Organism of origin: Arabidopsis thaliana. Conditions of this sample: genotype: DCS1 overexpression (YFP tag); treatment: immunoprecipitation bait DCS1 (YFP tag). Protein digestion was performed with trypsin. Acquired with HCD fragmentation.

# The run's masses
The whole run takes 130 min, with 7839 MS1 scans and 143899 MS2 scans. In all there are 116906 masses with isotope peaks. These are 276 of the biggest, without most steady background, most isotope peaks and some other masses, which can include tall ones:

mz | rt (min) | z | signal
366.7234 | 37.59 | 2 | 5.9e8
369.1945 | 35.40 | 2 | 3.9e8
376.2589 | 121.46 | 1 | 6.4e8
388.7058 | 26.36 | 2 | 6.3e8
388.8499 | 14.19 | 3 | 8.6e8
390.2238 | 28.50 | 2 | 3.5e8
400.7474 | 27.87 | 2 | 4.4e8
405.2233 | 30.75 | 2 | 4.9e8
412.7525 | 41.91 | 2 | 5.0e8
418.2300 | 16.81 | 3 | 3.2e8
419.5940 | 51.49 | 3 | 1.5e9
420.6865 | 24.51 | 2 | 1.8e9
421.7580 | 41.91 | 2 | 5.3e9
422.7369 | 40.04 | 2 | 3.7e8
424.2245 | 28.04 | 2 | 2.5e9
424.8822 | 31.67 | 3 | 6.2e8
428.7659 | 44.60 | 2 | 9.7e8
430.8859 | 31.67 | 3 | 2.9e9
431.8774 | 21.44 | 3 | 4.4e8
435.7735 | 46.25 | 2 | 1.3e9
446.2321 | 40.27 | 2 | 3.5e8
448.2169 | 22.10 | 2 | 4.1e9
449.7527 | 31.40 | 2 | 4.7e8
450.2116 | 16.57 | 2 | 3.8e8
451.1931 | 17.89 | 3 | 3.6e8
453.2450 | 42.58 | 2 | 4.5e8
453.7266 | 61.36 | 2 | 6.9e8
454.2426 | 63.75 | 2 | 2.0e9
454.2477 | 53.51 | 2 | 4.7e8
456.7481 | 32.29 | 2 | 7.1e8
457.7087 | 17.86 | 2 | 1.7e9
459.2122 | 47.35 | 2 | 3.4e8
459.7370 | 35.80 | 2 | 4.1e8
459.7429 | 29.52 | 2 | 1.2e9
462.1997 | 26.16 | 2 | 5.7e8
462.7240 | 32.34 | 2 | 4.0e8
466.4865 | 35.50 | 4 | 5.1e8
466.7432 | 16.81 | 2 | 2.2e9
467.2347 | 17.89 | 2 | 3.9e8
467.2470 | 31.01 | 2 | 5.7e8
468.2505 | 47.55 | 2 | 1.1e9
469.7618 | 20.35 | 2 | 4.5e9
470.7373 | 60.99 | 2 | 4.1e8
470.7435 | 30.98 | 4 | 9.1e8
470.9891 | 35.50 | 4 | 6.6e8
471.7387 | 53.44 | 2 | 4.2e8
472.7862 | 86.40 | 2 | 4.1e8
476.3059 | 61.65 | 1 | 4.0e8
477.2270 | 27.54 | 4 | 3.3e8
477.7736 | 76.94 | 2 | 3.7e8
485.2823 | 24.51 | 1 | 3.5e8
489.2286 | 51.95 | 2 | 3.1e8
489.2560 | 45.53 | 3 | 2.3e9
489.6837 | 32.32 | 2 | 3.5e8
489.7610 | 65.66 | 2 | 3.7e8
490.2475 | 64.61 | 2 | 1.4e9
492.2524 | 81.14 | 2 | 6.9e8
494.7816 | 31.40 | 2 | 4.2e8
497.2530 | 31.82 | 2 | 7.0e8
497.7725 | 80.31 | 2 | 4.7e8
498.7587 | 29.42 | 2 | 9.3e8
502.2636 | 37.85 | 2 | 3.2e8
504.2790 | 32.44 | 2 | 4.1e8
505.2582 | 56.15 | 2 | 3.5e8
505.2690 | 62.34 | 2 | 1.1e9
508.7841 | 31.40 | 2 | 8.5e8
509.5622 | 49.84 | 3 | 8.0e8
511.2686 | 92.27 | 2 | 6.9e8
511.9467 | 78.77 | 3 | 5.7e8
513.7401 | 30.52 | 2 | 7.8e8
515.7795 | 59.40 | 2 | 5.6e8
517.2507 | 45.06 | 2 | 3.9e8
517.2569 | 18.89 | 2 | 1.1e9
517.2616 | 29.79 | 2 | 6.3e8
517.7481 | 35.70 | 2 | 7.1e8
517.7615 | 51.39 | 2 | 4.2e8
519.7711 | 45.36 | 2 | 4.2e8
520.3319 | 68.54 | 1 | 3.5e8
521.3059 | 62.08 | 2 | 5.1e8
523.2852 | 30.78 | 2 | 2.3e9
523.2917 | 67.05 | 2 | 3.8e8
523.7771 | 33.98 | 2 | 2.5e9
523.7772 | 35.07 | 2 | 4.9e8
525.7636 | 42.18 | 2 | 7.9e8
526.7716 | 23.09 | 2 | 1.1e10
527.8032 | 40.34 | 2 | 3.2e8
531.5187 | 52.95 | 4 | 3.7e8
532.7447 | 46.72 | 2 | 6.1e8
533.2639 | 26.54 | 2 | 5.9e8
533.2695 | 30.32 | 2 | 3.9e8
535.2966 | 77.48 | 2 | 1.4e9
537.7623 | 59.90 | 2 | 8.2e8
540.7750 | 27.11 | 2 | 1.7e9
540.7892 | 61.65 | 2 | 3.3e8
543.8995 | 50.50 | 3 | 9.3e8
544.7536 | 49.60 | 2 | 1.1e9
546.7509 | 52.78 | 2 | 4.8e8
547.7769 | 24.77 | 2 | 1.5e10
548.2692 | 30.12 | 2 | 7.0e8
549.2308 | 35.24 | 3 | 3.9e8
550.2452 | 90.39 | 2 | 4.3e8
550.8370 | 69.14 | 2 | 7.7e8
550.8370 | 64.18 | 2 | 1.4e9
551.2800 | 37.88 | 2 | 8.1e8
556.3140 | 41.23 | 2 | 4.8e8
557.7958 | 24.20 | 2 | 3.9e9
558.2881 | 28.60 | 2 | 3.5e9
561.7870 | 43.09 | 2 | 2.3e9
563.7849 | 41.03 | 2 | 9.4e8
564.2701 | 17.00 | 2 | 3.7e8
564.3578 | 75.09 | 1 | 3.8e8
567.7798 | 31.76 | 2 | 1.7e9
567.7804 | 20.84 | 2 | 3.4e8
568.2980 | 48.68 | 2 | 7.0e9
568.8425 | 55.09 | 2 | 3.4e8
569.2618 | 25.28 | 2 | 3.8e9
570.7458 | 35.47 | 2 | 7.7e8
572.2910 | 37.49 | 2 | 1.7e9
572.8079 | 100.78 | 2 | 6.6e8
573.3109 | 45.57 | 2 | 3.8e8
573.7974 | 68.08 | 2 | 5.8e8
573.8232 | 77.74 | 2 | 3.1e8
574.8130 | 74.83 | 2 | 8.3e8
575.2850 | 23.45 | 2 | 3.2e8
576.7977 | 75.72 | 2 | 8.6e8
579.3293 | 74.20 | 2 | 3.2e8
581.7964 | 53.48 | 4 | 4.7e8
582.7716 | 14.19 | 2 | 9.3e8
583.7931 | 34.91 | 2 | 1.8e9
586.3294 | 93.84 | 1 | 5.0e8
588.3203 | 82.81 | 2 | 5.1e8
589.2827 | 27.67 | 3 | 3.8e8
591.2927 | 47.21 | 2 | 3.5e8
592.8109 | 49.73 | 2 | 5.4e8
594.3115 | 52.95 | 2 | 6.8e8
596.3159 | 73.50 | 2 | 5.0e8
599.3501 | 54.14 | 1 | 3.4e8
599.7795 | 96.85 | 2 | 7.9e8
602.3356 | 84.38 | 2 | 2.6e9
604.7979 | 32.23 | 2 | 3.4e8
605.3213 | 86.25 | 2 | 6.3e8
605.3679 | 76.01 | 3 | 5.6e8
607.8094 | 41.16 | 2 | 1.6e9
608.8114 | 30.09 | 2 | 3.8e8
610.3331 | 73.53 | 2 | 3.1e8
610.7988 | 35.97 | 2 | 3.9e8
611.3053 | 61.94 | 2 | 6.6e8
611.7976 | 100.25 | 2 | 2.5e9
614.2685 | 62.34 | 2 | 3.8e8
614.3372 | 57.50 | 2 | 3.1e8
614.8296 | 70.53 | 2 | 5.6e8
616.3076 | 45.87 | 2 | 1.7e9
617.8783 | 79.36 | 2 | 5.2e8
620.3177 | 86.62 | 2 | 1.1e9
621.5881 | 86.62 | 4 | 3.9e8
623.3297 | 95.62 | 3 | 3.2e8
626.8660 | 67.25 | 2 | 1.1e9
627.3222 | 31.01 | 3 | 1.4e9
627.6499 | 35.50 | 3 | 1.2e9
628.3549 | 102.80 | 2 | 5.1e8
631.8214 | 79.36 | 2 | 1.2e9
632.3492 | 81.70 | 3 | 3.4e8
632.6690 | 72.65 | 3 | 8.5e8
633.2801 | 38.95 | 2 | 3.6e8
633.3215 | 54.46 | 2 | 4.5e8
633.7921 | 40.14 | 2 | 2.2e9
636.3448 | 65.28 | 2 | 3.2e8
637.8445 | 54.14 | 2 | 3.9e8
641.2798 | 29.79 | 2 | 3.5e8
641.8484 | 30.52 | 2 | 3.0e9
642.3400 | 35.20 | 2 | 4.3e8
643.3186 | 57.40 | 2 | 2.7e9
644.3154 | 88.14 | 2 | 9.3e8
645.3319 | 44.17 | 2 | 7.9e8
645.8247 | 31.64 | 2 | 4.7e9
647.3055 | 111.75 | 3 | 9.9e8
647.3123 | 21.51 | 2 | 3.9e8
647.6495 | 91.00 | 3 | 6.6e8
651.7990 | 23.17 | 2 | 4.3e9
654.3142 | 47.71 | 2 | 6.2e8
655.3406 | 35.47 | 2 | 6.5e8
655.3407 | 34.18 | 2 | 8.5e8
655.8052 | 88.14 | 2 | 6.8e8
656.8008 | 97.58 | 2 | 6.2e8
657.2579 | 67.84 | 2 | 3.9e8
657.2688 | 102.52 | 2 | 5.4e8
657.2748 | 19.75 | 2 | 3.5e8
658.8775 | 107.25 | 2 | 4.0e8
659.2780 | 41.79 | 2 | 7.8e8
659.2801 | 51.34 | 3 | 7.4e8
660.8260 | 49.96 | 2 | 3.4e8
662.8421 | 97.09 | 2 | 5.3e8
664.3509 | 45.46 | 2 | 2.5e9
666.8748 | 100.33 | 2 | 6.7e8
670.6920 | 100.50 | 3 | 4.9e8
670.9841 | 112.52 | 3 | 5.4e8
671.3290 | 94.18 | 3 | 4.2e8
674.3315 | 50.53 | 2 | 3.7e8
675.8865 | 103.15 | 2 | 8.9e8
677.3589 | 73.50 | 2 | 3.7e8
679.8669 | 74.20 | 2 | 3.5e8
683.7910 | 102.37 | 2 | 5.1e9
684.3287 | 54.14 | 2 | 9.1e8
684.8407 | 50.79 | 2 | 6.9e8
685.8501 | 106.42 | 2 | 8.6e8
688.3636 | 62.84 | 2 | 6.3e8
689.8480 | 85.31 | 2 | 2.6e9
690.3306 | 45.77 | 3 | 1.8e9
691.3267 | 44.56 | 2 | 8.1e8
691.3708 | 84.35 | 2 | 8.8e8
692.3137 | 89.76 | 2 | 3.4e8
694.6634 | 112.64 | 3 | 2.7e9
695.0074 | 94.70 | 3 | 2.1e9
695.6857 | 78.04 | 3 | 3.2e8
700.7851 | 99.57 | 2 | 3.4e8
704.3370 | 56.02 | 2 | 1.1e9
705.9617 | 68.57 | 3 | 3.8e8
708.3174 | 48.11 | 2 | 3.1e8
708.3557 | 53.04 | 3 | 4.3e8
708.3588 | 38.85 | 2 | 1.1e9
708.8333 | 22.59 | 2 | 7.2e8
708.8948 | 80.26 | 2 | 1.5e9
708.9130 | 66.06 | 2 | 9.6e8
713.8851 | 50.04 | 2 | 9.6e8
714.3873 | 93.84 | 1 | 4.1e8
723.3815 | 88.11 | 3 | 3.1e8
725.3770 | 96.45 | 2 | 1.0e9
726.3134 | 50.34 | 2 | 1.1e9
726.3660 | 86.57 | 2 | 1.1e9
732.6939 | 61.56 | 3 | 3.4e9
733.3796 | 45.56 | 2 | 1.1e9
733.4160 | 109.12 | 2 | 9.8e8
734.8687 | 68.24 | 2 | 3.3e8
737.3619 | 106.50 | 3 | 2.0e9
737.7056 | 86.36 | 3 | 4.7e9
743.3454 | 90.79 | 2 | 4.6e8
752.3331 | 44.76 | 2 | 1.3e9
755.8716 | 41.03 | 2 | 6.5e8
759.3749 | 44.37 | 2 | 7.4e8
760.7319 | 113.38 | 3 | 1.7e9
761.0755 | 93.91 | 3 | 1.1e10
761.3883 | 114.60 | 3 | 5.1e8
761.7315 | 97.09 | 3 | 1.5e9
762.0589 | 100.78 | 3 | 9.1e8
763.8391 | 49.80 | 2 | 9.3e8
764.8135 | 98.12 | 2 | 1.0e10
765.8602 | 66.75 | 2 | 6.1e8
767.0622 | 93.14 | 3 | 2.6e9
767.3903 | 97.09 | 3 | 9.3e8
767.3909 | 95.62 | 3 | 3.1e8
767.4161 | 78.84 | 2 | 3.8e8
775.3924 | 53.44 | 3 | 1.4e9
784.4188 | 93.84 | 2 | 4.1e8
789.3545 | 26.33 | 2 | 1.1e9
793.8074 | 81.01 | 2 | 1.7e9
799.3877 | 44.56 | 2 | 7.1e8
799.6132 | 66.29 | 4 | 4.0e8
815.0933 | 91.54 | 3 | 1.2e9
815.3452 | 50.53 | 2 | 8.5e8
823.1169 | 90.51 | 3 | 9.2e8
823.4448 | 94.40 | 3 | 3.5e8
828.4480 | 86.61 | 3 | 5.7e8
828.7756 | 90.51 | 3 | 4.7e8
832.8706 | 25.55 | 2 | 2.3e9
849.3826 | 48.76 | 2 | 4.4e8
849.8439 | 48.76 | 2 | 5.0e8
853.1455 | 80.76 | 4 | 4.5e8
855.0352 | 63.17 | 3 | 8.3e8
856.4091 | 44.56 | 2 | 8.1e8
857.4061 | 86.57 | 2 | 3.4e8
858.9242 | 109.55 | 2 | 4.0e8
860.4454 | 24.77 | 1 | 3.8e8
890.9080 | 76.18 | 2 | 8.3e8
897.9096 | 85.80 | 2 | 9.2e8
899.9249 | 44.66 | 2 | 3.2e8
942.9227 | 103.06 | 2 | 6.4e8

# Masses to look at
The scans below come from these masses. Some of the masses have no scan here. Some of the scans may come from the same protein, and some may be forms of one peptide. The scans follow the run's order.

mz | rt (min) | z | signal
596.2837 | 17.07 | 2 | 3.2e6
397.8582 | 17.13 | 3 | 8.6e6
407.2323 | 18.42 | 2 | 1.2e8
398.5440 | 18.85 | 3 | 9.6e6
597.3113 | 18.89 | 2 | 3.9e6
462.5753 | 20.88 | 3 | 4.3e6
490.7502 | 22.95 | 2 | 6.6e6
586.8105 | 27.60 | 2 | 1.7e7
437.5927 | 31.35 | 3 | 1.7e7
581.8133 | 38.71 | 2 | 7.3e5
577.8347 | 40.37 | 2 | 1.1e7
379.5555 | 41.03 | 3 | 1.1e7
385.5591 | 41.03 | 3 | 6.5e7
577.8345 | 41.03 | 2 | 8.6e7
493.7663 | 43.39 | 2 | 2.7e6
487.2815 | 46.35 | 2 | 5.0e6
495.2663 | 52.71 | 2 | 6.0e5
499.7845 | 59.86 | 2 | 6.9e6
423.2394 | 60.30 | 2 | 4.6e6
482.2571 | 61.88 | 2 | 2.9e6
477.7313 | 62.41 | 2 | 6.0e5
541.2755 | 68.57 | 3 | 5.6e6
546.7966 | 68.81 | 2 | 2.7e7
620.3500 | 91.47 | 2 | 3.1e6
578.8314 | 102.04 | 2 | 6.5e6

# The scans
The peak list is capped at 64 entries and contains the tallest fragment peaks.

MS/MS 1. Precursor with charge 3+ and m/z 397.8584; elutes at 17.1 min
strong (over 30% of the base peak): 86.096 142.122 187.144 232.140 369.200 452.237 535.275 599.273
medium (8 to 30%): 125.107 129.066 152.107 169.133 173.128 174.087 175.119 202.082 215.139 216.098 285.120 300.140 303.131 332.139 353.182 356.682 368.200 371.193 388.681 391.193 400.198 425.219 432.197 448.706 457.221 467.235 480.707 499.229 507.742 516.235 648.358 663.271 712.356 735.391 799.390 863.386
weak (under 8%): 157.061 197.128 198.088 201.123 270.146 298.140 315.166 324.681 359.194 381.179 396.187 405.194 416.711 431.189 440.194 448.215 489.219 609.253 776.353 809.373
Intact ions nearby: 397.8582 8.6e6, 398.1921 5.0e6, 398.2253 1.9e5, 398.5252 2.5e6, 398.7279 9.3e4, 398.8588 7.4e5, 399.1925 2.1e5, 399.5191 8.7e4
Assignments: imm. L/I at 86.096; y_1 at 175.119; a_2 at 187.144; b_2-H2O at 197.128; b_2 at 215.139; y_2 at 232.140; int. TNS-H2O at 285.120; y_5-CH4SO^2 at 300.140; int. TNS at 303.131; int. NSL at 315.166; y_5^2 at 332.139; y_6-CH4SO^2 at 356.682; y_3 at 369.200; y_6^2 at 388.681; y_7-CH4SO^2 at 400.198; y_7^2 at 432.197; y_4-CH4SO at 452.237; y_8-CH4SO^2 at 457.221; y_8-NH3^2 at 480.707; y_8^2 at 489.219; y_4 at 516.235; y_5-CH4SO at 599.273; y_5 at 663.271; y_6-CH4SO at 712.356; y_6 at 776.353; y_7-CH4SO at 799.390; y_7 at 863.386
Proposed peptide: LTNSLM[+15.9949]M[+15.9949]HGR
Conf.: confident, 99%
Protein: Small ribosomal subunit protein uS7z (RPS5A, Q9ZUT9) (or a close relative)

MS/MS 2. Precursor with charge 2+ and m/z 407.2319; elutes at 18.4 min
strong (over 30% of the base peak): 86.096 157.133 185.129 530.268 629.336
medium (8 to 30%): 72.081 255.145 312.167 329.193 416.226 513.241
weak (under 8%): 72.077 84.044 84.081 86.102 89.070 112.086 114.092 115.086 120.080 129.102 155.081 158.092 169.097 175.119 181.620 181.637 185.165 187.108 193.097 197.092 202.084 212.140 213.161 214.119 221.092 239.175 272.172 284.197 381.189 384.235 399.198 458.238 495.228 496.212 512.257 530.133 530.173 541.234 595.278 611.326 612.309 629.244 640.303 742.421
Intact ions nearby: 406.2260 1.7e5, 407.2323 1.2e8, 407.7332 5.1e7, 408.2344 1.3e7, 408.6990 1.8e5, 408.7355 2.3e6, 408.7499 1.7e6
Assignments: imm. V at 72.081; imm. L/I at 86.096; imm. R-NH3 at 112.086; int. GP at 155.081; a_2 at 157.133; y_1-NH3 at 158.092; y_1 at 175.119; b_2 at 185.129; int. IV-CO at 185.165; int. NS at 202.084; int. IV at 213.161; int. VN at 214.119; y_2-NH3 at 255.145; y_2 at 272.172; b_3 at 284.197; y_3-NH3 at 312.167; y_3 at 329.193; y_4-NH3 at 399.198; y_4 at 416.226; y_5-H2O at 512.257; y_5-NH3 at 513.241; y_5 at 530.268; y_6-H2O at 611.326; y_6-NH3 at 612.309; y_6 at 629.336; y_7 at 742.421
Proposed peptide: AIVNSGPR
Conf.: confident, 99%
Protein: Small ribosomal subunit protein uS7z (RPS5A, Q9ZUT9) (or a close relative)

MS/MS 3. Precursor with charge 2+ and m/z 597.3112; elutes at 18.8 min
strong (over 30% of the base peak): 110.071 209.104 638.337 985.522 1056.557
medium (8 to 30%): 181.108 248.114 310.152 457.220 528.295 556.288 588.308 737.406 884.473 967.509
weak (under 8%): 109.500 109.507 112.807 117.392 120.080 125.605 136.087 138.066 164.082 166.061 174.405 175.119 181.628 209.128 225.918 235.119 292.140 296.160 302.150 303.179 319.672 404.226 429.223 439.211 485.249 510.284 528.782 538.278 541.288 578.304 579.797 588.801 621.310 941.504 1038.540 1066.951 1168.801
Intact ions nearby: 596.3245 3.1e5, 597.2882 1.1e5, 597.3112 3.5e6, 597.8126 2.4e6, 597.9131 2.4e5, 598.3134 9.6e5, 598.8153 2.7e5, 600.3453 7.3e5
Assignments: imm. H at 110.071; imm. F at 120.080; y_1 at 175.119; a_2 at 181.108; b_2 at 209.104; int. PH at 235.119; b_3-H2O at 292.140; y_3 at 303.179; b_3 at 310.152; y_6^2 at 319.672; y_4 at 404.226; a_4 at 429.223; b_4-H2O at 439.211; b_4 at 457.220; a_5 at 528.295; y_10^2 at 528.782; b_5-H2O at 538.278; y_5 at 541.288; b_5 at 556.288; precursor-H2O^2 at 588.308; precursor-NH3^2 at 588.801; y_6-NH3 at 621.310; y_6 at 638.337; y_7 at 737.406; y_8 at 884.473; y_9-H2O at 967.509; y_9 at 985.522; y_10-H2O at 1038.540; y_10 at 1056.557
Proposed peptide: HATFVPHTAGR
Conf.: confident, 99%
Protein: Small ribosomal subunit protein uS7z (RPS5A, Q9ZUT9) (or a close relative)

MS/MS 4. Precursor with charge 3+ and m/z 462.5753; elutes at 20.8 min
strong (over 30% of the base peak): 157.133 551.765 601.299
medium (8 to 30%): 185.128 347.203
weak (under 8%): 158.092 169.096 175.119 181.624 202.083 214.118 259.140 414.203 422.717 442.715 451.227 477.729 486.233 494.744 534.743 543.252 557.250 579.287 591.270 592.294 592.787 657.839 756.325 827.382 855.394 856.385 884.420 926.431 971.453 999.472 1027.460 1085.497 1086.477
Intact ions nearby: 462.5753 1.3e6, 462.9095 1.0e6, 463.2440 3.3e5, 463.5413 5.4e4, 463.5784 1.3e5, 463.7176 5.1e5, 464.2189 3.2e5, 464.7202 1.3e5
Assignments: a_2 at 157.133; y_1-NH3 at 158.092; y_1 at 175.119; b_2 at 185.128; int. NS at 202.083; int. VN at 214.118; y_2-NH3 at 259.140; y_3 at 347.203; y_7-NH3^2 at 414.203; y_7^2 at 422.717; y_8-NH3^2 at 442.715; y_8^2 at 451.227; y_9-NH3^2 at 486.233; y_9^2 at 494.744; y_10-NH3^2 at 543.252; y_10^2 at 551.765; y_5 at 591.270; y_11-H2O^2 at 592.294; y_11-NH3^2 at 592.787; y_11^2 at 601.299; y_12^2 at 657.839; y_8-NH3 at 884.420; y_9-NH3 at 971.453; y_10-NH3 at 1085.497
Proposed peptide: AIVNSGPREDATR
Conf.: confident, 99%
Protein: Small ribosomal subunit protein uS7z (RPS5A, Q9ZUT9) (or a close relative)

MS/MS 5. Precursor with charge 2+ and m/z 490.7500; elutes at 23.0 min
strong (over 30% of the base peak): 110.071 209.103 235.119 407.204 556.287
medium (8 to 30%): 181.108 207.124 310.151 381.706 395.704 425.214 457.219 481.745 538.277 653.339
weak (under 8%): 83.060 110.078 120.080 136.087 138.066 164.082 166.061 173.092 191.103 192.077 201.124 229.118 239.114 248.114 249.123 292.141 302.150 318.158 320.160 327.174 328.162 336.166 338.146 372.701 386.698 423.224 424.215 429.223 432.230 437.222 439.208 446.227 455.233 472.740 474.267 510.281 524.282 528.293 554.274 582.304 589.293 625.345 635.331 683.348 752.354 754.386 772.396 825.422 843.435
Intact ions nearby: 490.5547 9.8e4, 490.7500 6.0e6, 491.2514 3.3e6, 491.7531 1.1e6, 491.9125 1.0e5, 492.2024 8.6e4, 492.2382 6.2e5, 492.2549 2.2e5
Relative to scan 3, this peptide measures about 213.12 Da lighter. Shared peaks include that scan's b_2, b_3, b_4 and b_5. Shifted by that mass: scan 3's y_4 to 191.103 (y_2 here), y_5 to 328.162 (y_3 here), y_6 to 425.214 (y_4 here), y_7 to 524.282 (y_5 here), y_9 to 772.396 (y_7 here).
Assignments: imm. H at 110.071; imm. F at 120.080; y_2-H2O at 173.092; a_2 at 181.108; y_2 at 191.103; int. PH-CO at 207.124; b_2 at 209.103; int. PH at 235.119; int. HT at 239.114; int. TF at 249.123; b_3-H2O at 292.141; int. ATF-H2O at 302.150; b_3 at 310.151; int. PHT-H2O at 318.158; int. ATF at 320.160; b_6^2 at 327.174; y_3 at 328.162; int. PHT at 336.166; b_7^2 at 395.704; y_4-H2O at 407.204; y_4 at 425.214; a_4 at 429.223; b_8-H2O^2 at 437.222; b_4-H2O at 439.208; b_8^2 at 446.227; b_4 at 457.219; precursor-H2O^2 at 481.745; y_5 at 524.282; a_5 at 528.293; b_5-H2O at 538.277; b_5 at 556.287; a_6 at 625.345; b_6-H2O at 635.331; b_6 at 653.339; y_7-H2O at 754.386; y_7 at 772.396; y_8-H2O at 825.422; y_8 at 843.435
Proposed peptide: HATFVPHTA
Conf.: confident, 99%
Protein: Small ribosomal subunit protein uS7z (RPS5A, Q9ZUT9) (or a close relative)

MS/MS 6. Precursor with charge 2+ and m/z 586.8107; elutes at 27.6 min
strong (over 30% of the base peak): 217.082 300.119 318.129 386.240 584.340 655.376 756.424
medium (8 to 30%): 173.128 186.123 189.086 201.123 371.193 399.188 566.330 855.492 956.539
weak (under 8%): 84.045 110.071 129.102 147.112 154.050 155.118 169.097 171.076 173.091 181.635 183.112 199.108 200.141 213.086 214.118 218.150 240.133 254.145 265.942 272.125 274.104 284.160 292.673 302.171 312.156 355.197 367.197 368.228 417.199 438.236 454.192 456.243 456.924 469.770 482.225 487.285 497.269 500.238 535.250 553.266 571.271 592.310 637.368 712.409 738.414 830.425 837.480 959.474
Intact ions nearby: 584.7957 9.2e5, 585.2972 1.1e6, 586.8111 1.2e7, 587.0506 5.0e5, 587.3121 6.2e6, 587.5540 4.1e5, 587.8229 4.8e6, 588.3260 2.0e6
Assignments: imm. E-H2O at 84.045; y_1-H2O at 129.102; y_1 at 147.112; int. AP at 169.097; int. TA at 173.091; a_2 at 189.086; int. PT at 199.108; y_2-H2O at 200.141; y_2-NH3 at 201.123; b_2 at 217.082; y_2 at 218.150; int. PAA at 240.133; y_6-NH3^2 at 284.160; y_6^2 at 292.673; b_3-H2O at 300.119; int. TVT at 302.171; b_3 at 318.129; int. APTP at 367.197; y_4-H2O at 368.228; int. TAPT at 371.193; y_4 at 386.240; b_4-H2O at 399.188; b_4 at 417.199; int. PTPAA at 438.236; y_10-H2O^2 at 469.770; y_5 at 487.285; b_5-H2O at 500.238; y_6-H2O at 566.330; b_6-H2O at 571.271; y_6 at 584.340; y_7-H2O at 637.368; y_7 at 655.376; y_8-H2O at 738.414; y_8 at 756.424; y_9-H2O at 837.480; y_9 at 855.492; y_10 at 956.539
Proposed peptide: SETVTAPTPAAK
Conf.: confident, 99%
Protein: Ribosomal RNA small subunit methyltransferase J (MAH20.10, Q93VT6)

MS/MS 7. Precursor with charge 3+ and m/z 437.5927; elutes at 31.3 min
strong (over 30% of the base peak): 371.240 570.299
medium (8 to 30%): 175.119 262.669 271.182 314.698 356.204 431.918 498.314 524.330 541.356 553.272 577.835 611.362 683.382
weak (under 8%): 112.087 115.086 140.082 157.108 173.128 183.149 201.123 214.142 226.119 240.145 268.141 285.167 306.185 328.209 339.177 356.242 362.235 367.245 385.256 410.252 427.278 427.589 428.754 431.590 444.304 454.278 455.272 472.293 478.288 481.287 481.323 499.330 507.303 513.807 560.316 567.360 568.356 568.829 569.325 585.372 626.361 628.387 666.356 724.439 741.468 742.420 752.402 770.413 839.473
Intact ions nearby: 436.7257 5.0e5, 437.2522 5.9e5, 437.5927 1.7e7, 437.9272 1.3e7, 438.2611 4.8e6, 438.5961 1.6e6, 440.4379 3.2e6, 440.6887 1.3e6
Assignments: imm. R-NH3 at 112.087; y_1-H2O at 157.108; int. IS-CO at 173.128; y_1 at 175.119; int. IS at 201.123; y_3-NH3^2 at 214.142; y_4-NH3^2 at 262.669; b_2-NH3 at 268.141; y_4^2 at 271.182; b_2 at 285.167; y_5-NH3^2 at 306.185; y_5^2 at 314.698; a_3 at 328.209; b_3-NH3 at 339.177; b_3 at 356.204; y_6-H2O^2 at 362.235; int. PLR at 367.245; y_6^2 at 371.240; y_3-NH3 at 427.278; y_7^2 at 428.754; precursor-H2O^3 at 431.590; precursor-NH3^3 at 431.918; y_3 at 444.304; int. SPLR at 454.278; b_4 at 455.272; y_8^2 at 478.288; y_9^2 at 513.807; y_4-NH3 at 524.330; y_4 at 541.356; b_5-NH3 at 553.272; b_10-NH3^2 at 560.316; b_10^2 at 568.829; y_10-NH3^2 at 569.325; b_5 at 570.299; y_10^2 at 577.835; y_5-NH3 at 611.362; y_5 at 628.387; b_6-NH3 at 666.356; b_6 at 683.382; y_6-NH3 at 724.439; y_6 at 741.468; a_7 at 742.420; b_7-H2O at 752.402; b_7 at 770.413; y_7-NH3 at 839.473
Proposed peptide: RQAVDISPLRR
Conf.: confident, 99%
Protein: Small ribosomal subunit protein uS7z (RPS5A, Q9ZUT9) (or a close relative)

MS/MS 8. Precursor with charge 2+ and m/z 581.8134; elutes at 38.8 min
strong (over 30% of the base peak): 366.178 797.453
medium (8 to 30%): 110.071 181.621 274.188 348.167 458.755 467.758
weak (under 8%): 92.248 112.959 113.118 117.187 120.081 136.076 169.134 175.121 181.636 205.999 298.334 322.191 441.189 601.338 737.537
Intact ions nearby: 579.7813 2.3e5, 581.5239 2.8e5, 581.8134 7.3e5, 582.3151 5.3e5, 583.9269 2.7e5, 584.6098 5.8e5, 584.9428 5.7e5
Assignments: imm. H at 110.071; y_1 at 175.121; y_2 at 274.188; b_3-H2O at 348.167; b_3 at 366.178; y_8-H2O^2 at 458.755; y_8^2 at 467.758; y_5 at 601.338; y_7 at 797.453
Proposed peptide: DIHPVTPEVR
Conf.: confident, 99%
Protein: NADH dehydrogenase [ubiquinone] 1 alpha subcomplex assembly factor 3 (AT9943_LOCUS9429, A0A5S9X6Y2)

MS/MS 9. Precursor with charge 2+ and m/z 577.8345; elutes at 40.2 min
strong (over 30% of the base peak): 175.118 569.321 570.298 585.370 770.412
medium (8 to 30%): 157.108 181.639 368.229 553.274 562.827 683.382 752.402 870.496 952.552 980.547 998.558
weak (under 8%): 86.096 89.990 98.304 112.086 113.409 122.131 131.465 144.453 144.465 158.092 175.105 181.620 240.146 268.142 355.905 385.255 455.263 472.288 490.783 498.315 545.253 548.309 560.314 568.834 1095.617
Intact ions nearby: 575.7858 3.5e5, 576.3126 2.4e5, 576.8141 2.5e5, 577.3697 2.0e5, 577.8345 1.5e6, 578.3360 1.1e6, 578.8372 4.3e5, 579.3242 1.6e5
Relative to scan 7, this peptide measures about 156.10 Da lighter. Shared peaks include scan 7's b_5, b_6, b_7 and y_1. Shifted by that mass, divided by the ion's charge: scan 7's b_10^2 to 490.783 (b_9^2 here), y_4 to 385.255 (y_3 here), y_5 to 472.288 (y_4 here), y_6 to 585.370 (y_5 here).
Assignments: imm. L/I at 86.096; imm. R-NH3 at 112.086; y_1-H2O at 157.108; y_1-NH3 at 158.092; y_1 at 175.118; b_2-NH3 at 268.142; y_3-NH3 at 368.229; y_3 at 385.255; y_4-NH3 at 455.263; y_4 at 472.288; b_9^2 at 490.783; b_5-NH3 at 553.274; precursor-H2O^2 at 568.834; precursor-NH3^2 at 569.321; b_5 at 570.298; y_5 at 585.370; b_6 at 683.382; b_7-H2O at 752.402; b_7 at 770.412; y_8 at 870.496; a_9 at 952.552; b_9 at 980.547; y_9 at 998.558
Proposed peptide: RQAVDISPLR
Conf.: confident, 99%
Protein: Small ribosomal subunit protein uS7z (RPS5A, Q9ZUT9) (or a close relative)

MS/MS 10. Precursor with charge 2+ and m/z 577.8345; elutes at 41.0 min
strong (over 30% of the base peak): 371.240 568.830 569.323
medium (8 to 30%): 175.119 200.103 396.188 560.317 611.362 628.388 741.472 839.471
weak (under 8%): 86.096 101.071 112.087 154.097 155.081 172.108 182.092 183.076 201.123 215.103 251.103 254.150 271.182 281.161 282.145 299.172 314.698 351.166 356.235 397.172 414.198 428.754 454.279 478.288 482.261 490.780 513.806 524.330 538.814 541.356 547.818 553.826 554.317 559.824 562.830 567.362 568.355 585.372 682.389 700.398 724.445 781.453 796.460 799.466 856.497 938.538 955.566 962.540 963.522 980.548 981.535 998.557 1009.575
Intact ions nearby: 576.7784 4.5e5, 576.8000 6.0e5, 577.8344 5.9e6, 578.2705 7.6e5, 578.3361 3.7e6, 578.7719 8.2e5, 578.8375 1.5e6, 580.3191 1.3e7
Relative to scan 7, the neutral mass is about 156.10 Da lighter. Recurring here: that scan's y_4, y_5, y_5^2, y_6, y_6^2, y_7^2, y_8^2 and y_9^2. Moved by the same mass, divided by the ion's charge: scan 7's b_3 to 200.103 (b_2 here), b_4 to 299.172 (b_3 here), b_5 to 414.198 (b_4 here), b_10^2 to 490.780 (b_9^2 here).
Assignments: imm. L/I at 86.096; a_1 at 101.071; imm. R-NH3 at 112.087; a_2 at 172.108; y_1 at 175.119; b_2-H2O at 182.092; b_2-NH3 at 183.076; b_2 at 200.103; int. IS at 201.123; int. VD at 215.103; b_3-H2O at 281.161; b_3-NH3 at 282.145; b_3 at 299.172; y_5^2 at 314.698; y_6^2 at 371.240; b_4-H2O at 396.188; b_4-NH3 at 397.172; b_4 at 414.198; y_7^2 at 428.754; int. SPLR at 454.279; y_8^2 at 478.288; b_9^2 at 490.780; y_9^2 at 513.806; y_4-NH3 at 524.330; y_4 at 541.356; precursor-H2O^2 at 568.830; precursor-NH3^2 at 569.323; y_5-NH3 at 611.362; y_5 at 628.388; y_6-NH3 at 724.445; y_6 at 741.472; y_7-NH3 at 839.471; y_7 at 856.497; y_8-NH3 at 938.538; y_8 at 955.566; b_9-H2O at 962.540; b_9-NH3 at 963.522; b_9 at 980.548; y_9-NH3 at 1009.575
Proposed peptide: QAVDISPLRR
Conf.: confident, 99%
Protein: Small ribosomal subunit protein uS7z (RPS5A, Q9ZUT9) (or a close relative)

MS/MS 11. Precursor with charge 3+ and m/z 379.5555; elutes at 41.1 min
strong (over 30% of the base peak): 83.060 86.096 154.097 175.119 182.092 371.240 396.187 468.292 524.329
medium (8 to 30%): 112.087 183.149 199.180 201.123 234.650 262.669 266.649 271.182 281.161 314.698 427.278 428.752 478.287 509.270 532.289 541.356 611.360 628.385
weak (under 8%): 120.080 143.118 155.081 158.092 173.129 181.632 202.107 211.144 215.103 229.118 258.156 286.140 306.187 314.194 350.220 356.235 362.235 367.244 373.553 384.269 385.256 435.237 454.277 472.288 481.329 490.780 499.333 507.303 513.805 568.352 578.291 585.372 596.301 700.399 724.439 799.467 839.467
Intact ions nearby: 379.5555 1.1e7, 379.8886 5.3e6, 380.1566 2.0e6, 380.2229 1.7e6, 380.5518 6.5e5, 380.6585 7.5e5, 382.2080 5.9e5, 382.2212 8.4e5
Assignments: no assignments
Proposed peptide: unassigned

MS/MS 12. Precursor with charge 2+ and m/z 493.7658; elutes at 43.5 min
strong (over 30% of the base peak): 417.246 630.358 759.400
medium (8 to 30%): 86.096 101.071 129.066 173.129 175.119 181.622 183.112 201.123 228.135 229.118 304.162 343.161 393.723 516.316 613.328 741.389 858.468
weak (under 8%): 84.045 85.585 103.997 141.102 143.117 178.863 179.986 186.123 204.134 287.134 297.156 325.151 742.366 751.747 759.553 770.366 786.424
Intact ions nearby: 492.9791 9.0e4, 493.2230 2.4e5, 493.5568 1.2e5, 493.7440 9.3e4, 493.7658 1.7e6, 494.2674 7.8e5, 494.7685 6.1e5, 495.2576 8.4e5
Assignments: imm. E-H2O at 84.045; imm. L/I at 86.096; a_2 at 101.071; b_2 at 129.066; y_1 at 175.119; int. VE-CO at 201.123; b_3 at 228.135; int. VE at 229.118; y_2-NH3 at 287.134; y_2 at 304.162; int. VEN-H2O at 325.151; int. VEN at 343.161; y_3 at 417.246; y_4 at 516.316; y_5-NH3 at 613.328; y_5 at 630.358; y_6-H2O at 741.389; y_6-NH3 at 742.366; y_6 at 759.400; y_7 at 858.468
Proposed peptide: GAVENVLER
Conf.: confident, 99%
Protein: Calcium-transporting ATPase 1, endoplasmic reticulum-type (ECA1, P92939) (or a close relative)

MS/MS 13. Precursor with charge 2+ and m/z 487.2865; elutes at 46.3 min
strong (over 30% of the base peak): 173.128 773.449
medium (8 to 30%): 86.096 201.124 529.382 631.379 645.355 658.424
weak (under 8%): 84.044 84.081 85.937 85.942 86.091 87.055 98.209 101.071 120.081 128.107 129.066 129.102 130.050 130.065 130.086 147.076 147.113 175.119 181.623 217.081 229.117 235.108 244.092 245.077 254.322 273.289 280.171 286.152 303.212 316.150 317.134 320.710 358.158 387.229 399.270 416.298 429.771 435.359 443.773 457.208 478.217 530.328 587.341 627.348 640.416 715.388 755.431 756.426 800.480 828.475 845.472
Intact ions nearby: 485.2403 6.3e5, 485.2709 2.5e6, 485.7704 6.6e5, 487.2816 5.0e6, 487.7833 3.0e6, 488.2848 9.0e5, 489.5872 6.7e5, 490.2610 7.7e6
Assignments: imm. E-H2O at 84.044; imm. K-NH3 at 84.081; imm. L/I at 86.096; y_1-H2O at 129.102; y_1-NH3 at 130.086; y_1 at 147.113; a_2 at 173.128; b_2 at 201.124; int. DE-CO at 217.081; int. ID at 229.117; int. DE at 245.077; y_2 at 303.212; b_3 at 316.150; y_5-H2O^2 at 320.710; int. IDE at 358.158; y_6^2 at 387.229; y_3-NH3 at 399.270; y_3 at 416.298; y_7^2 at 443.773; y_4 at 529.382; y_5-H2O at 640.416; y_5 at 658.424; y_6-NH3 at 756.426; y_6 at 773.449
Proposed peptide: SIDELLRK
Conf.: confident, 99%
Protein: Ribosomal RNA small subunit methyltransferase J (MAH20.10, Q93VT6)

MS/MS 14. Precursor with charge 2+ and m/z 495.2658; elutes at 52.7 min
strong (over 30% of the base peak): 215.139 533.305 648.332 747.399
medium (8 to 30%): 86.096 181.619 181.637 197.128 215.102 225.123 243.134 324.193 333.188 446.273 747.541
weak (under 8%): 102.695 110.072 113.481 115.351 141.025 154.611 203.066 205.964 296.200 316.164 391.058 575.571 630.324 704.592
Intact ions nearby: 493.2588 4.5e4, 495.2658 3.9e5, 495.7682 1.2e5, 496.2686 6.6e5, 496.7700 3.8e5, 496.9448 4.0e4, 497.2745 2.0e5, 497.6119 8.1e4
Assignments: imm. L/I at 86.096; int. DS at 203.066; int. VD at 215.102; a_2 at 215.139; b_2-H2O at 225.123; b_2 at 243.134; y_3-NH3 at 316.164; b_3-H2O at 324.193; y_3 at 333.188; y_4 at 446.273; y_5 at 533.305; y_6-H2O at 630.324; y_6 at 648.332; y_7 at 747.399
Proposed peptide: ELVDSITGR
Conf.: confident, 99%
Protein: peptidyl-tRNA hydrolase (At4g32900, F4JV77)

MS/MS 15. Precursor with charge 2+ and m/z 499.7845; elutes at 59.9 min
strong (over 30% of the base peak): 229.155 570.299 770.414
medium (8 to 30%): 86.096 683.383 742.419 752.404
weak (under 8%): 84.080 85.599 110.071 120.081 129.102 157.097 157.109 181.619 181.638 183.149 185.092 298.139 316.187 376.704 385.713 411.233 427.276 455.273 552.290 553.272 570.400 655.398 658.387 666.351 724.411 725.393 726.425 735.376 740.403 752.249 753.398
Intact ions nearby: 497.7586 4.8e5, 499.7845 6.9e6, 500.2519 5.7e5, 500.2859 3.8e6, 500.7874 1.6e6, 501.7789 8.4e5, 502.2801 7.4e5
Against scan 9, the neutral mass is about 156.10 Da lighter. Shared peaks include that scan's b_5, b_6 and b_7. Moved by the same mass: that scan's y_3 to 229.155 (y_2 here), y_4 to 316.187 (y_3 here).
Assignments: imm. L/I at 86.096; int. SP-CO at 157.097; int. SP at 185.092; y_2 at 229.155; y_3 at 316.187; b_7-H2O^2 at 376.704; b_7^2 at 385.713; a_4 at 427.276; b_4 at 455.273; b_5-H2O at 552.290; b_5-NH3 at 553.272; b_5 at 570.299; b_6-NH3 at 666.351; b_6 at 683.383; a_7 at 742.419; b_7-H2O at 752.404; b_7 at 770.414
Proposed peptide: RQAVDISPL
Conf.: confident, 98%
Protein: Small ribosomal subunit protein uS7z (RPS5A, Q9ZUT9) (or a close relative)

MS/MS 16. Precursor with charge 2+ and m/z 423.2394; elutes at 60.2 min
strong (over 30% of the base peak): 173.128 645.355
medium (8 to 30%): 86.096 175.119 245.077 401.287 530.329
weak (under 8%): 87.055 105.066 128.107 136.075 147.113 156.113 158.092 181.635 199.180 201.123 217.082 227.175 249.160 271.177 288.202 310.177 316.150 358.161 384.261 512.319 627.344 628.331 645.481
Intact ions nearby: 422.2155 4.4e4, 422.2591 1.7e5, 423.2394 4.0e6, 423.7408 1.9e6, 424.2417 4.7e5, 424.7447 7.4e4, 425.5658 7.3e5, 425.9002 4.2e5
Relative to scan 13, the neutral mass is about 128.09 Da lighter. Recurring here: scan 13's b_2 and b_3. Shifted by that mass: scan 13's y_2 to 175.119 (y_1 here), y_3 to 288.202 (y_2 here), y_4 to 401.287 (y_3 here), y_5 to 530.329 (y_4 here), y_6 to 645.355 (y_5 here).
Assignments: imm. L/I at 86.096; y_1-NH3 at 158.092; a_2 at 173.128; y_1 at 175.119; int. LL-CO at 199.180; b_2 at 201.123; int. DE-CO at 217.082; int. LL at 227.175; int. DE at 245.077; y_2-NH3 at 271.177; y_2 at 288.202; b_3 at 316.150; int. IDE at 358.161; y_3-NH3 at 384.261; y_3 at 401.287; y_4-H2O at 512.319; y_4 at 530.329; y_5-H2O at 627.344; y_5-NH3 at 628.331; y_5 at 645.355
Proposed peptide: SIDELLR
Conf.: confident, 99%
Protein: Ribosomal RNA small subunit methyltransferase J (MAH20.10, Q93VT6)

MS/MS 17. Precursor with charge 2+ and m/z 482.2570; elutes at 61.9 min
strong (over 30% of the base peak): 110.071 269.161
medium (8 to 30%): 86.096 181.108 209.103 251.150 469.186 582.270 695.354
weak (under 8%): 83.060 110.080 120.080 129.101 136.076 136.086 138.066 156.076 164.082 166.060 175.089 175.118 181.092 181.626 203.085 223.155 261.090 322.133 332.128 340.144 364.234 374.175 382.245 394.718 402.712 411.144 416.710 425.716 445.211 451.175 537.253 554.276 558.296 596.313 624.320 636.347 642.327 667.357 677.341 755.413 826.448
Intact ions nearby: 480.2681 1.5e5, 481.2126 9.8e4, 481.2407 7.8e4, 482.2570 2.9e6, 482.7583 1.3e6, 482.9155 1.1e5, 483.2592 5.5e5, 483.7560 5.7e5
Assignments: imm. L/I at 86.096; imm. H at 110.071; int. AM-CO at 175.089; a_2 at 181.108; int. AM at 203.085; b_2 at 209.103; y_2-H2O at 251.150; int. ME at 261.090; y_2 at 269.161; b_3-H2O at 322.133; int. AME at 332.128; b_3 at 340.144; y_3-H2O at 364.234; int. MEI at 374.175; y_3 at 382.245; b_7^2 at 416.710; int. AMEI at 445.211; b_4-H2O at 451.175; b_4 at 469.186; a_5 at 554.276; b_5 at 582.270; a_6 at 667.357; b_6-H2O at 677.341; b_6 at 695.354; y_6 at 755.413; y_7 at 826.448
Proposed peptide: HAMEIIHL
Conf.: confident, 99%
Protein: Small ribosomal subunit protein uS7z (RPS5A, Q9ZUT9) (or a close relative)

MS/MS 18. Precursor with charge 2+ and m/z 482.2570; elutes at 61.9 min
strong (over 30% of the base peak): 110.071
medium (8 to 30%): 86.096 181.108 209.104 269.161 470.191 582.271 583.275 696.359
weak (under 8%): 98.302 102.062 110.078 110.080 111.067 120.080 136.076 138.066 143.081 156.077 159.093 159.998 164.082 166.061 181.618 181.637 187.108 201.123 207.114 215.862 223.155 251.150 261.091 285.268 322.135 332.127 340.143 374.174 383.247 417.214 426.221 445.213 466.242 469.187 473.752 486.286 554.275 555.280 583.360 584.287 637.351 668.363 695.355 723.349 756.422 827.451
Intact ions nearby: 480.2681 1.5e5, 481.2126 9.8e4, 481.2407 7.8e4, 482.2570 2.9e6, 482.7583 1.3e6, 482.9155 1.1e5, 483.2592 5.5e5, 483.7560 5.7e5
Same precursor as scan 17 and at about the same time. Shared peaks include scan 17's b_2, b_3, b_4, b_5, b_6 and y_2.
Assignments: imm. L/I at 86.096; imm. H at 110.071; a_2 at 181.108; b_2 at 209.104; y_2-H2O at 251.150; int. ME at 261.091; y_2 at 269.161; b_3-H2O at 322.135; int. AME at 332.127; b_3 at 340.143; int. MEI at 374.174; int. AMEI at 445.213; b_4 at 469.187; a_5 at 554.275; b_5 at 582.271; b_6 at 695.355
Proposed peptide: HAMEIIHL
Conf.: fairly confident, 95%
Protein: Small ribosomal subunit protein uS7z (RPS5A, Q9ZUT9) (or a close relative)

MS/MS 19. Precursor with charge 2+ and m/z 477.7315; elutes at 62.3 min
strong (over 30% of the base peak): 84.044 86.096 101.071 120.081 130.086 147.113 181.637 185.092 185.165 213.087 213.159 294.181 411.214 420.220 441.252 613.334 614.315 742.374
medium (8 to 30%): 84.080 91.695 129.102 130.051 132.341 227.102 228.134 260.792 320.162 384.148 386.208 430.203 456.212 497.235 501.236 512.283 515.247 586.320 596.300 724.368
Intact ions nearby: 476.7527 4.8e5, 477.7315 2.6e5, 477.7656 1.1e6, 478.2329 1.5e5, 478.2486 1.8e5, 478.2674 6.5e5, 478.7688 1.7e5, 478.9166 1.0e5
Assignments: imm. E-H2O at 84.044; imm. K-NH3 at 84.080; imm. F at 120.081; y_1-H2O at 129.102; y_1-NH3 at 130.086; y_1 at 147.113; a_2 at 185.092; b_2 at 213.087; int. PE at 227.102; y_2 at 294.181; int. TAF at 320.162; y_7-H2O^2 at 411.214; y_7^2 at 420.220; y_3 at 441.252; y_4 at 512.283; y_5 at 613.334; y_6-H2O at 724.368; y_6 at 742.374
Proposed peptide: DPETAFFK
Conf.: confident, 99%
Protein: Chaperone protein dnaJ 16 (ATJ16, Q8VXV4)

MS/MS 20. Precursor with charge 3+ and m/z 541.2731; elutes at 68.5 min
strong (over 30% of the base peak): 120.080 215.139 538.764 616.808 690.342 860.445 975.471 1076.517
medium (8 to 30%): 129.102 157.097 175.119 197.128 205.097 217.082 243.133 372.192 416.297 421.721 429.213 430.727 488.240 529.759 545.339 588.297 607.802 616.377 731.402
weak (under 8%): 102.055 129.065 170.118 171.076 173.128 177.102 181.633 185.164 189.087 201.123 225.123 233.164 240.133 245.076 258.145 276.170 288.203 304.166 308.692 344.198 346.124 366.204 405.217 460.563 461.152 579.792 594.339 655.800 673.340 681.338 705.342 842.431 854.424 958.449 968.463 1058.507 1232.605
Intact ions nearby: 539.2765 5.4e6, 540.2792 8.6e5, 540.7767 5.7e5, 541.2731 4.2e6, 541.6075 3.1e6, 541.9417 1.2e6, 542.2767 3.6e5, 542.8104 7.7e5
Assignments: a_1 at 102.055; imm. F at 120.080; int. GV-CO at 129.102; int. GV at 157.097; int. VT-CO at 173.128; y_1 at 175.119; int. FG-CO at 177.102; int. TD-CO at 189.087; int. VT at 201.123; int. FG at 205.097; a_2 at 215.139; int. TD at 217.082; b_2-H2O at 225.123; int. EK-H2O at 240.133; b_2 at 243.133; int. DE at 245.076; int. EK at 258.145; y_2 at 288.203; int. FGV at 304.166; y_5^2 at 308.692; int. TDE at 346.124; y_6^2 at 366.204; b_3-H2O at 372.192; y_3 at 416.297; y_7-H2O^2 at 421.721; b_4-H2O at 429.213; y_7^2 at 430.727; y_12^3 at 460.563; int. TDED at 461.152; y_8^2 at 488.240; y_9-H2O^2 at 529.759; y_9^2 at 538.764; y_4 at 545.339; y_10^2 at 588.297; y_11-H2O^2 at 607.802; y_5 at 616.377; y_11^2 at 616.808; y_12-H2O^2 at 681.338; y_12^2 at 690.342; y_6 at 731.402; y_7-H2O at 842.431; y_7 at 860.445; y_8-NH3 at 958.449; y_8 at 975.471; y_9-H2O at 1058.507; y_9 at 1076.517; y_11 at 1232.605
Proposed peptide: EIFGVTDEDAEKLR
Conf.: confident, 99%
Protein: Ribosomal RNA small subunit methyltransferase J (MAH20.10, Q93VT6)

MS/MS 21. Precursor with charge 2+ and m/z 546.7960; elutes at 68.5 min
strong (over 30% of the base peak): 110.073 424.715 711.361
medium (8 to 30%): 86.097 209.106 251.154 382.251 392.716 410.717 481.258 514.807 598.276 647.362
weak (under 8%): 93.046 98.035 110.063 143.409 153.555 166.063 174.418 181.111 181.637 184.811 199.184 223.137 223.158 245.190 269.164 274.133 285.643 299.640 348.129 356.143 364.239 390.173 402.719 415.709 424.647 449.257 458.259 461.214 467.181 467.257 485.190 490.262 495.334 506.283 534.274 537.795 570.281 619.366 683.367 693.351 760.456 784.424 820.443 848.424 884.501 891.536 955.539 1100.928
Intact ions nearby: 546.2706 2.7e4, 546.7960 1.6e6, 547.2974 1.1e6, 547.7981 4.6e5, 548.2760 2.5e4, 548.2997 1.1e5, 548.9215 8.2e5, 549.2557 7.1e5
Compared with scan 17, this peptide measures about 129.08 Da heavier. Recurring here: that scan's b_2. Moved by the same mass, divided by the ion's charge: that scan's b_4 to 598.276 (b_5 here), b_5 to 711.361 (b_6 here), b_7^2 to 481.258 (b_8^2 here), y_6 to 884.501 (y_7 here), y_7 to 955.539 (y_8 here).
Assignments: imm. L/I at 86.097; imm. H at 110.073; a_2 at 181.111; b_2 at 209.106; int. IH-CO at 223.158; y_2 at 245.190; int. IH at 251.154; b_5^2 at 299.640; int. AM[+15.9949]E at 348.129; b_3 at 356.143; y_3-H2O at 364.239; y_3 at 382.251; int. M[+15.9949]EI at 390.173; b_7-H2O^2 at 415.709; b_7^2 at 424.715; int. AM[+15.9949]EI at 461.214; b_4-H2O at 467.181; b_8^2 at 481.258; b_4 at 485.190; y_4 at 495.334; precursor-CH4SO^2 at 514.807; b_5-CH4SO at 534.274; precursor-H2O^2 at 537.795; a_5 at 570.281; b_5 at 598.276; b_6-CH4SO at 647.362; a_6 at 683.367; b_6-H2O at 693.351; b_6 at 711.361; b_7-CH4SO at 784.424; b_7 at 848.424; y_7 at 884.501; y_8 at 955.539
Proposed peptide: HAM[+15.9949]EIIHLL
Conf.: confident, 99%
Protein: Small ribosomal subunit protein uS7z (RPS5A, Q9ZUT9) (or a close relative)

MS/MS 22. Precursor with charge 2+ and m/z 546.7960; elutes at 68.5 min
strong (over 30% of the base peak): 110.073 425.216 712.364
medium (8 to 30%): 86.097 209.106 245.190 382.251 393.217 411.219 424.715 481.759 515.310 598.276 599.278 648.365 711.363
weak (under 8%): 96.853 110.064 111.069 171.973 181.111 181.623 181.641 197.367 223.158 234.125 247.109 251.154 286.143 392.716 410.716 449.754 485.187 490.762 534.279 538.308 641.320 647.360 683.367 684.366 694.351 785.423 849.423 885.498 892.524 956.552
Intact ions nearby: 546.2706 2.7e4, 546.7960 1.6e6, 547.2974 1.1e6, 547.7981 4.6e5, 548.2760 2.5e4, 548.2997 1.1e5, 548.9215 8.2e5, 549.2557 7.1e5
Same precursor as scan 21 and at about the same time. Shared peaks include scan 21's b_2, b_4, b_5, b_6, b_7^2, y_2 and y_3.
Assignments: imm. L/I at 86.097; imm. H at 110.073; a_2 at 181.111; b_2 at 209.106; int. IH-CO at 223.158; y_2 at 245.190; int. IH at 251.154; y_3 at 382.251; b_7^2 at 424.715; b_4 at 485.187; b_5-CH4SO at 534.279; b_5 at 598.276; b_6-CH4SO at 647.360; a_6 at 683.367; b_6 at 711.363
Proposed peptide: HAM[+15.9949]EIIHLL
Conf.: confident, 98%
Protein: Small ribosomal subunit protein uS7z (RPS5A, Q9ZUT9) (or a close relative)

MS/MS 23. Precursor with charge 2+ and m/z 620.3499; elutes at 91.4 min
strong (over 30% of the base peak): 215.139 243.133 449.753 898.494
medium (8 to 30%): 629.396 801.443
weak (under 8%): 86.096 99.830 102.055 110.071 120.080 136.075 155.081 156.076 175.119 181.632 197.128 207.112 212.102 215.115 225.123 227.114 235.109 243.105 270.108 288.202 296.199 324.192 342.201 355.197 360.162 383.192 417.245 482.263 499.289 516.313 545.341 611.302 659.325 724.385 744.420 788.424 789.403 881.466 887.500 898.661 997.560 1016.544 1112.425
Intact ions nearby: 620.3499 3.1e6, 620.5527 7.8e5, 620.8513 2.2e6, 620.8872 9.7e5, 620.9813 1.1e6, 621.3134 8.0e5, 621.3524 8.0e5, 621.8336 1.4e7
Assignments: imm. L/I at 86.096; a_1 at 102.055; int. PG at 155.081; y_1 at 175.119; int. VP at 197.128; a_2 at 215.139; b_2-H2O at 225.123; b_2 at 243.133; int. PGD at 270.108; y_2 at 288.202; b_3-H2O at 324.192; b_3 at 342.201; int. PGDI at 383.192; y_3 at 417.245; y_8^2 at 449.753; int. PGDIV at 482.263; y_9^2 at 499.289; y_4 at 516.313; b_6 at 611.302; y_5 at 629.396; b_7 at 724.385; y_6 at 744.420; y_7 at 801.443; y_8-NH3 at 881.466; y_8 at 898.494; y_9 at 997.560
Proposed peptide: ELVPGDIVELR
Conf.: confident, 99%
Protein: Calcium-transporting ATPase 1, endoplasmic reticulum-type (ECA1, P92939) (or a close relative)

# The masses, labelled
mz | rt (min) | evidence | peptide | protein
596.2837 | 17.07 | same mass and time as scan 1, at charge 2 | LTNSLM[+15.9949]M[+15.9949]HGR | RPS5A (or a close relative)
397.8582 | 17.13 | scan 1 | LTNSLM[+15.9949]M[+15.9949]HGR | RPS5A (or a close relative)
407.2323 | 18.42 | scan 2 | AIVNSGPR | RPS5A (or a close relative)
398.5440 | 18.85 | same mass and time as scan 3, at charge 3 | HATFVPHTAGR | RPS5A (or a close relative)
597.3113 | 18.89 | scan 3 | HATFVPHTAGR | RPS5A (or a close relative)
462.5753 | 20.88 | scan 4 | AIVNSGPREDATR | RPS5A (or a close relative)
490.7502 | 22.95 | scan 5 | HATFVPHTA | RPS5A (or a close relative)
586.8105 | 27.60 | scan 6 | SETVTAPTPAAK | MAH20.10
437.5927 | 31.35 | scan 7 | RQAVDISPLRR | RPS5A (or a close relative)
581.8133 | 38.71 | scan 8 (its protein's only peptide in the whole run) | DIHPVTPEVR | NADH dehydrogenase [ubiquinone] 1 alpha subcomplex assembly factor 3 (A0A5S9X6Y2) (rests on one peptide)
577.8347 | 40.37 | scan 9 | RQAVDISPLR | RPS5A (or a close relative)
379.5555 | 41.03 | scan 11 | not assigned | -
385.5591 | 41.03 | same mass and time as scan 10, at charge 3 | QAVDISPLRR | RPS5A (or a close relative)
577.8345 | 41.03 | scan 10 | QAVDISPLRR | RPS5A (or a close relative)
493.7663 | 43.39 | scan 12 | GAVENVLER | ECA1 (or a close relative)
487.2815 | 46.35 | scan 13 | SIDELLRK | MAH20.10
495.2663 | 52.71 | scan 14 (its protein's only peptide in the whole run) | ELVDSITGR | peptidyl-tRNA hydrolase (F4JV77) (rests on one peptide)
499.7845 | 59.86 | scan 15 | RQAVDISPL | RPS5A (or a close relative)
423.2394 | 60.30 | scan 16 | SIDELLR | MAH20.10
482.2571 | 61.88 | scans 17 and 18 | HAMEIIHL | RPS5A (or a close relative)
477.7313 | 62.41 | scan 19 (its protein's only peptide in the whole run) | DPETAFFK | ATJ16 (rests on one peptide)
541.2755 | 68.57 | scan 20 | EIFGVTDEDAEKLR | MAH20.10
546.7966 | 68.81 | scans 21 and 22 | HAM[+15.9949]EIIHLL | RPS5A (or a close relative)
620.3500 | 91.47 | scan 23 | ELVPGDIVELR | ECA1 (or a close relative)
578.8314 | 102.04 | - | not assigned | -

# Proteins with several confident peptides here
- Scans 1, 2, 3, 4, 5, 7, 9, 10, 15, 17, 18, 21 and 22: 11 peptides of Small ribosomal subunit protein uS7z (RPS5A, Q9ZUT9). These scans cover residues 48-58, 75-84, 98-106, 118-130 and 139-149 of its 207 residues. Each could also come from a close relative.
- Scans 6, 13, 16 and 20: 4 peptides of Ribosomal RNA small subunit methyltransferase J (MAH20.10, Q93VT6). These scans cover residues 56-67, 161-168 and 290-303 of its 346 residues.
- Scans 12 and 23: 2 peptides of Calcium-transporting ATPase 1, endoplasmic reticulum-type (ECA1, P92939). These scans cover residues 168-178 and 535-543 of its 1061 residues. Each could also come from a close relative.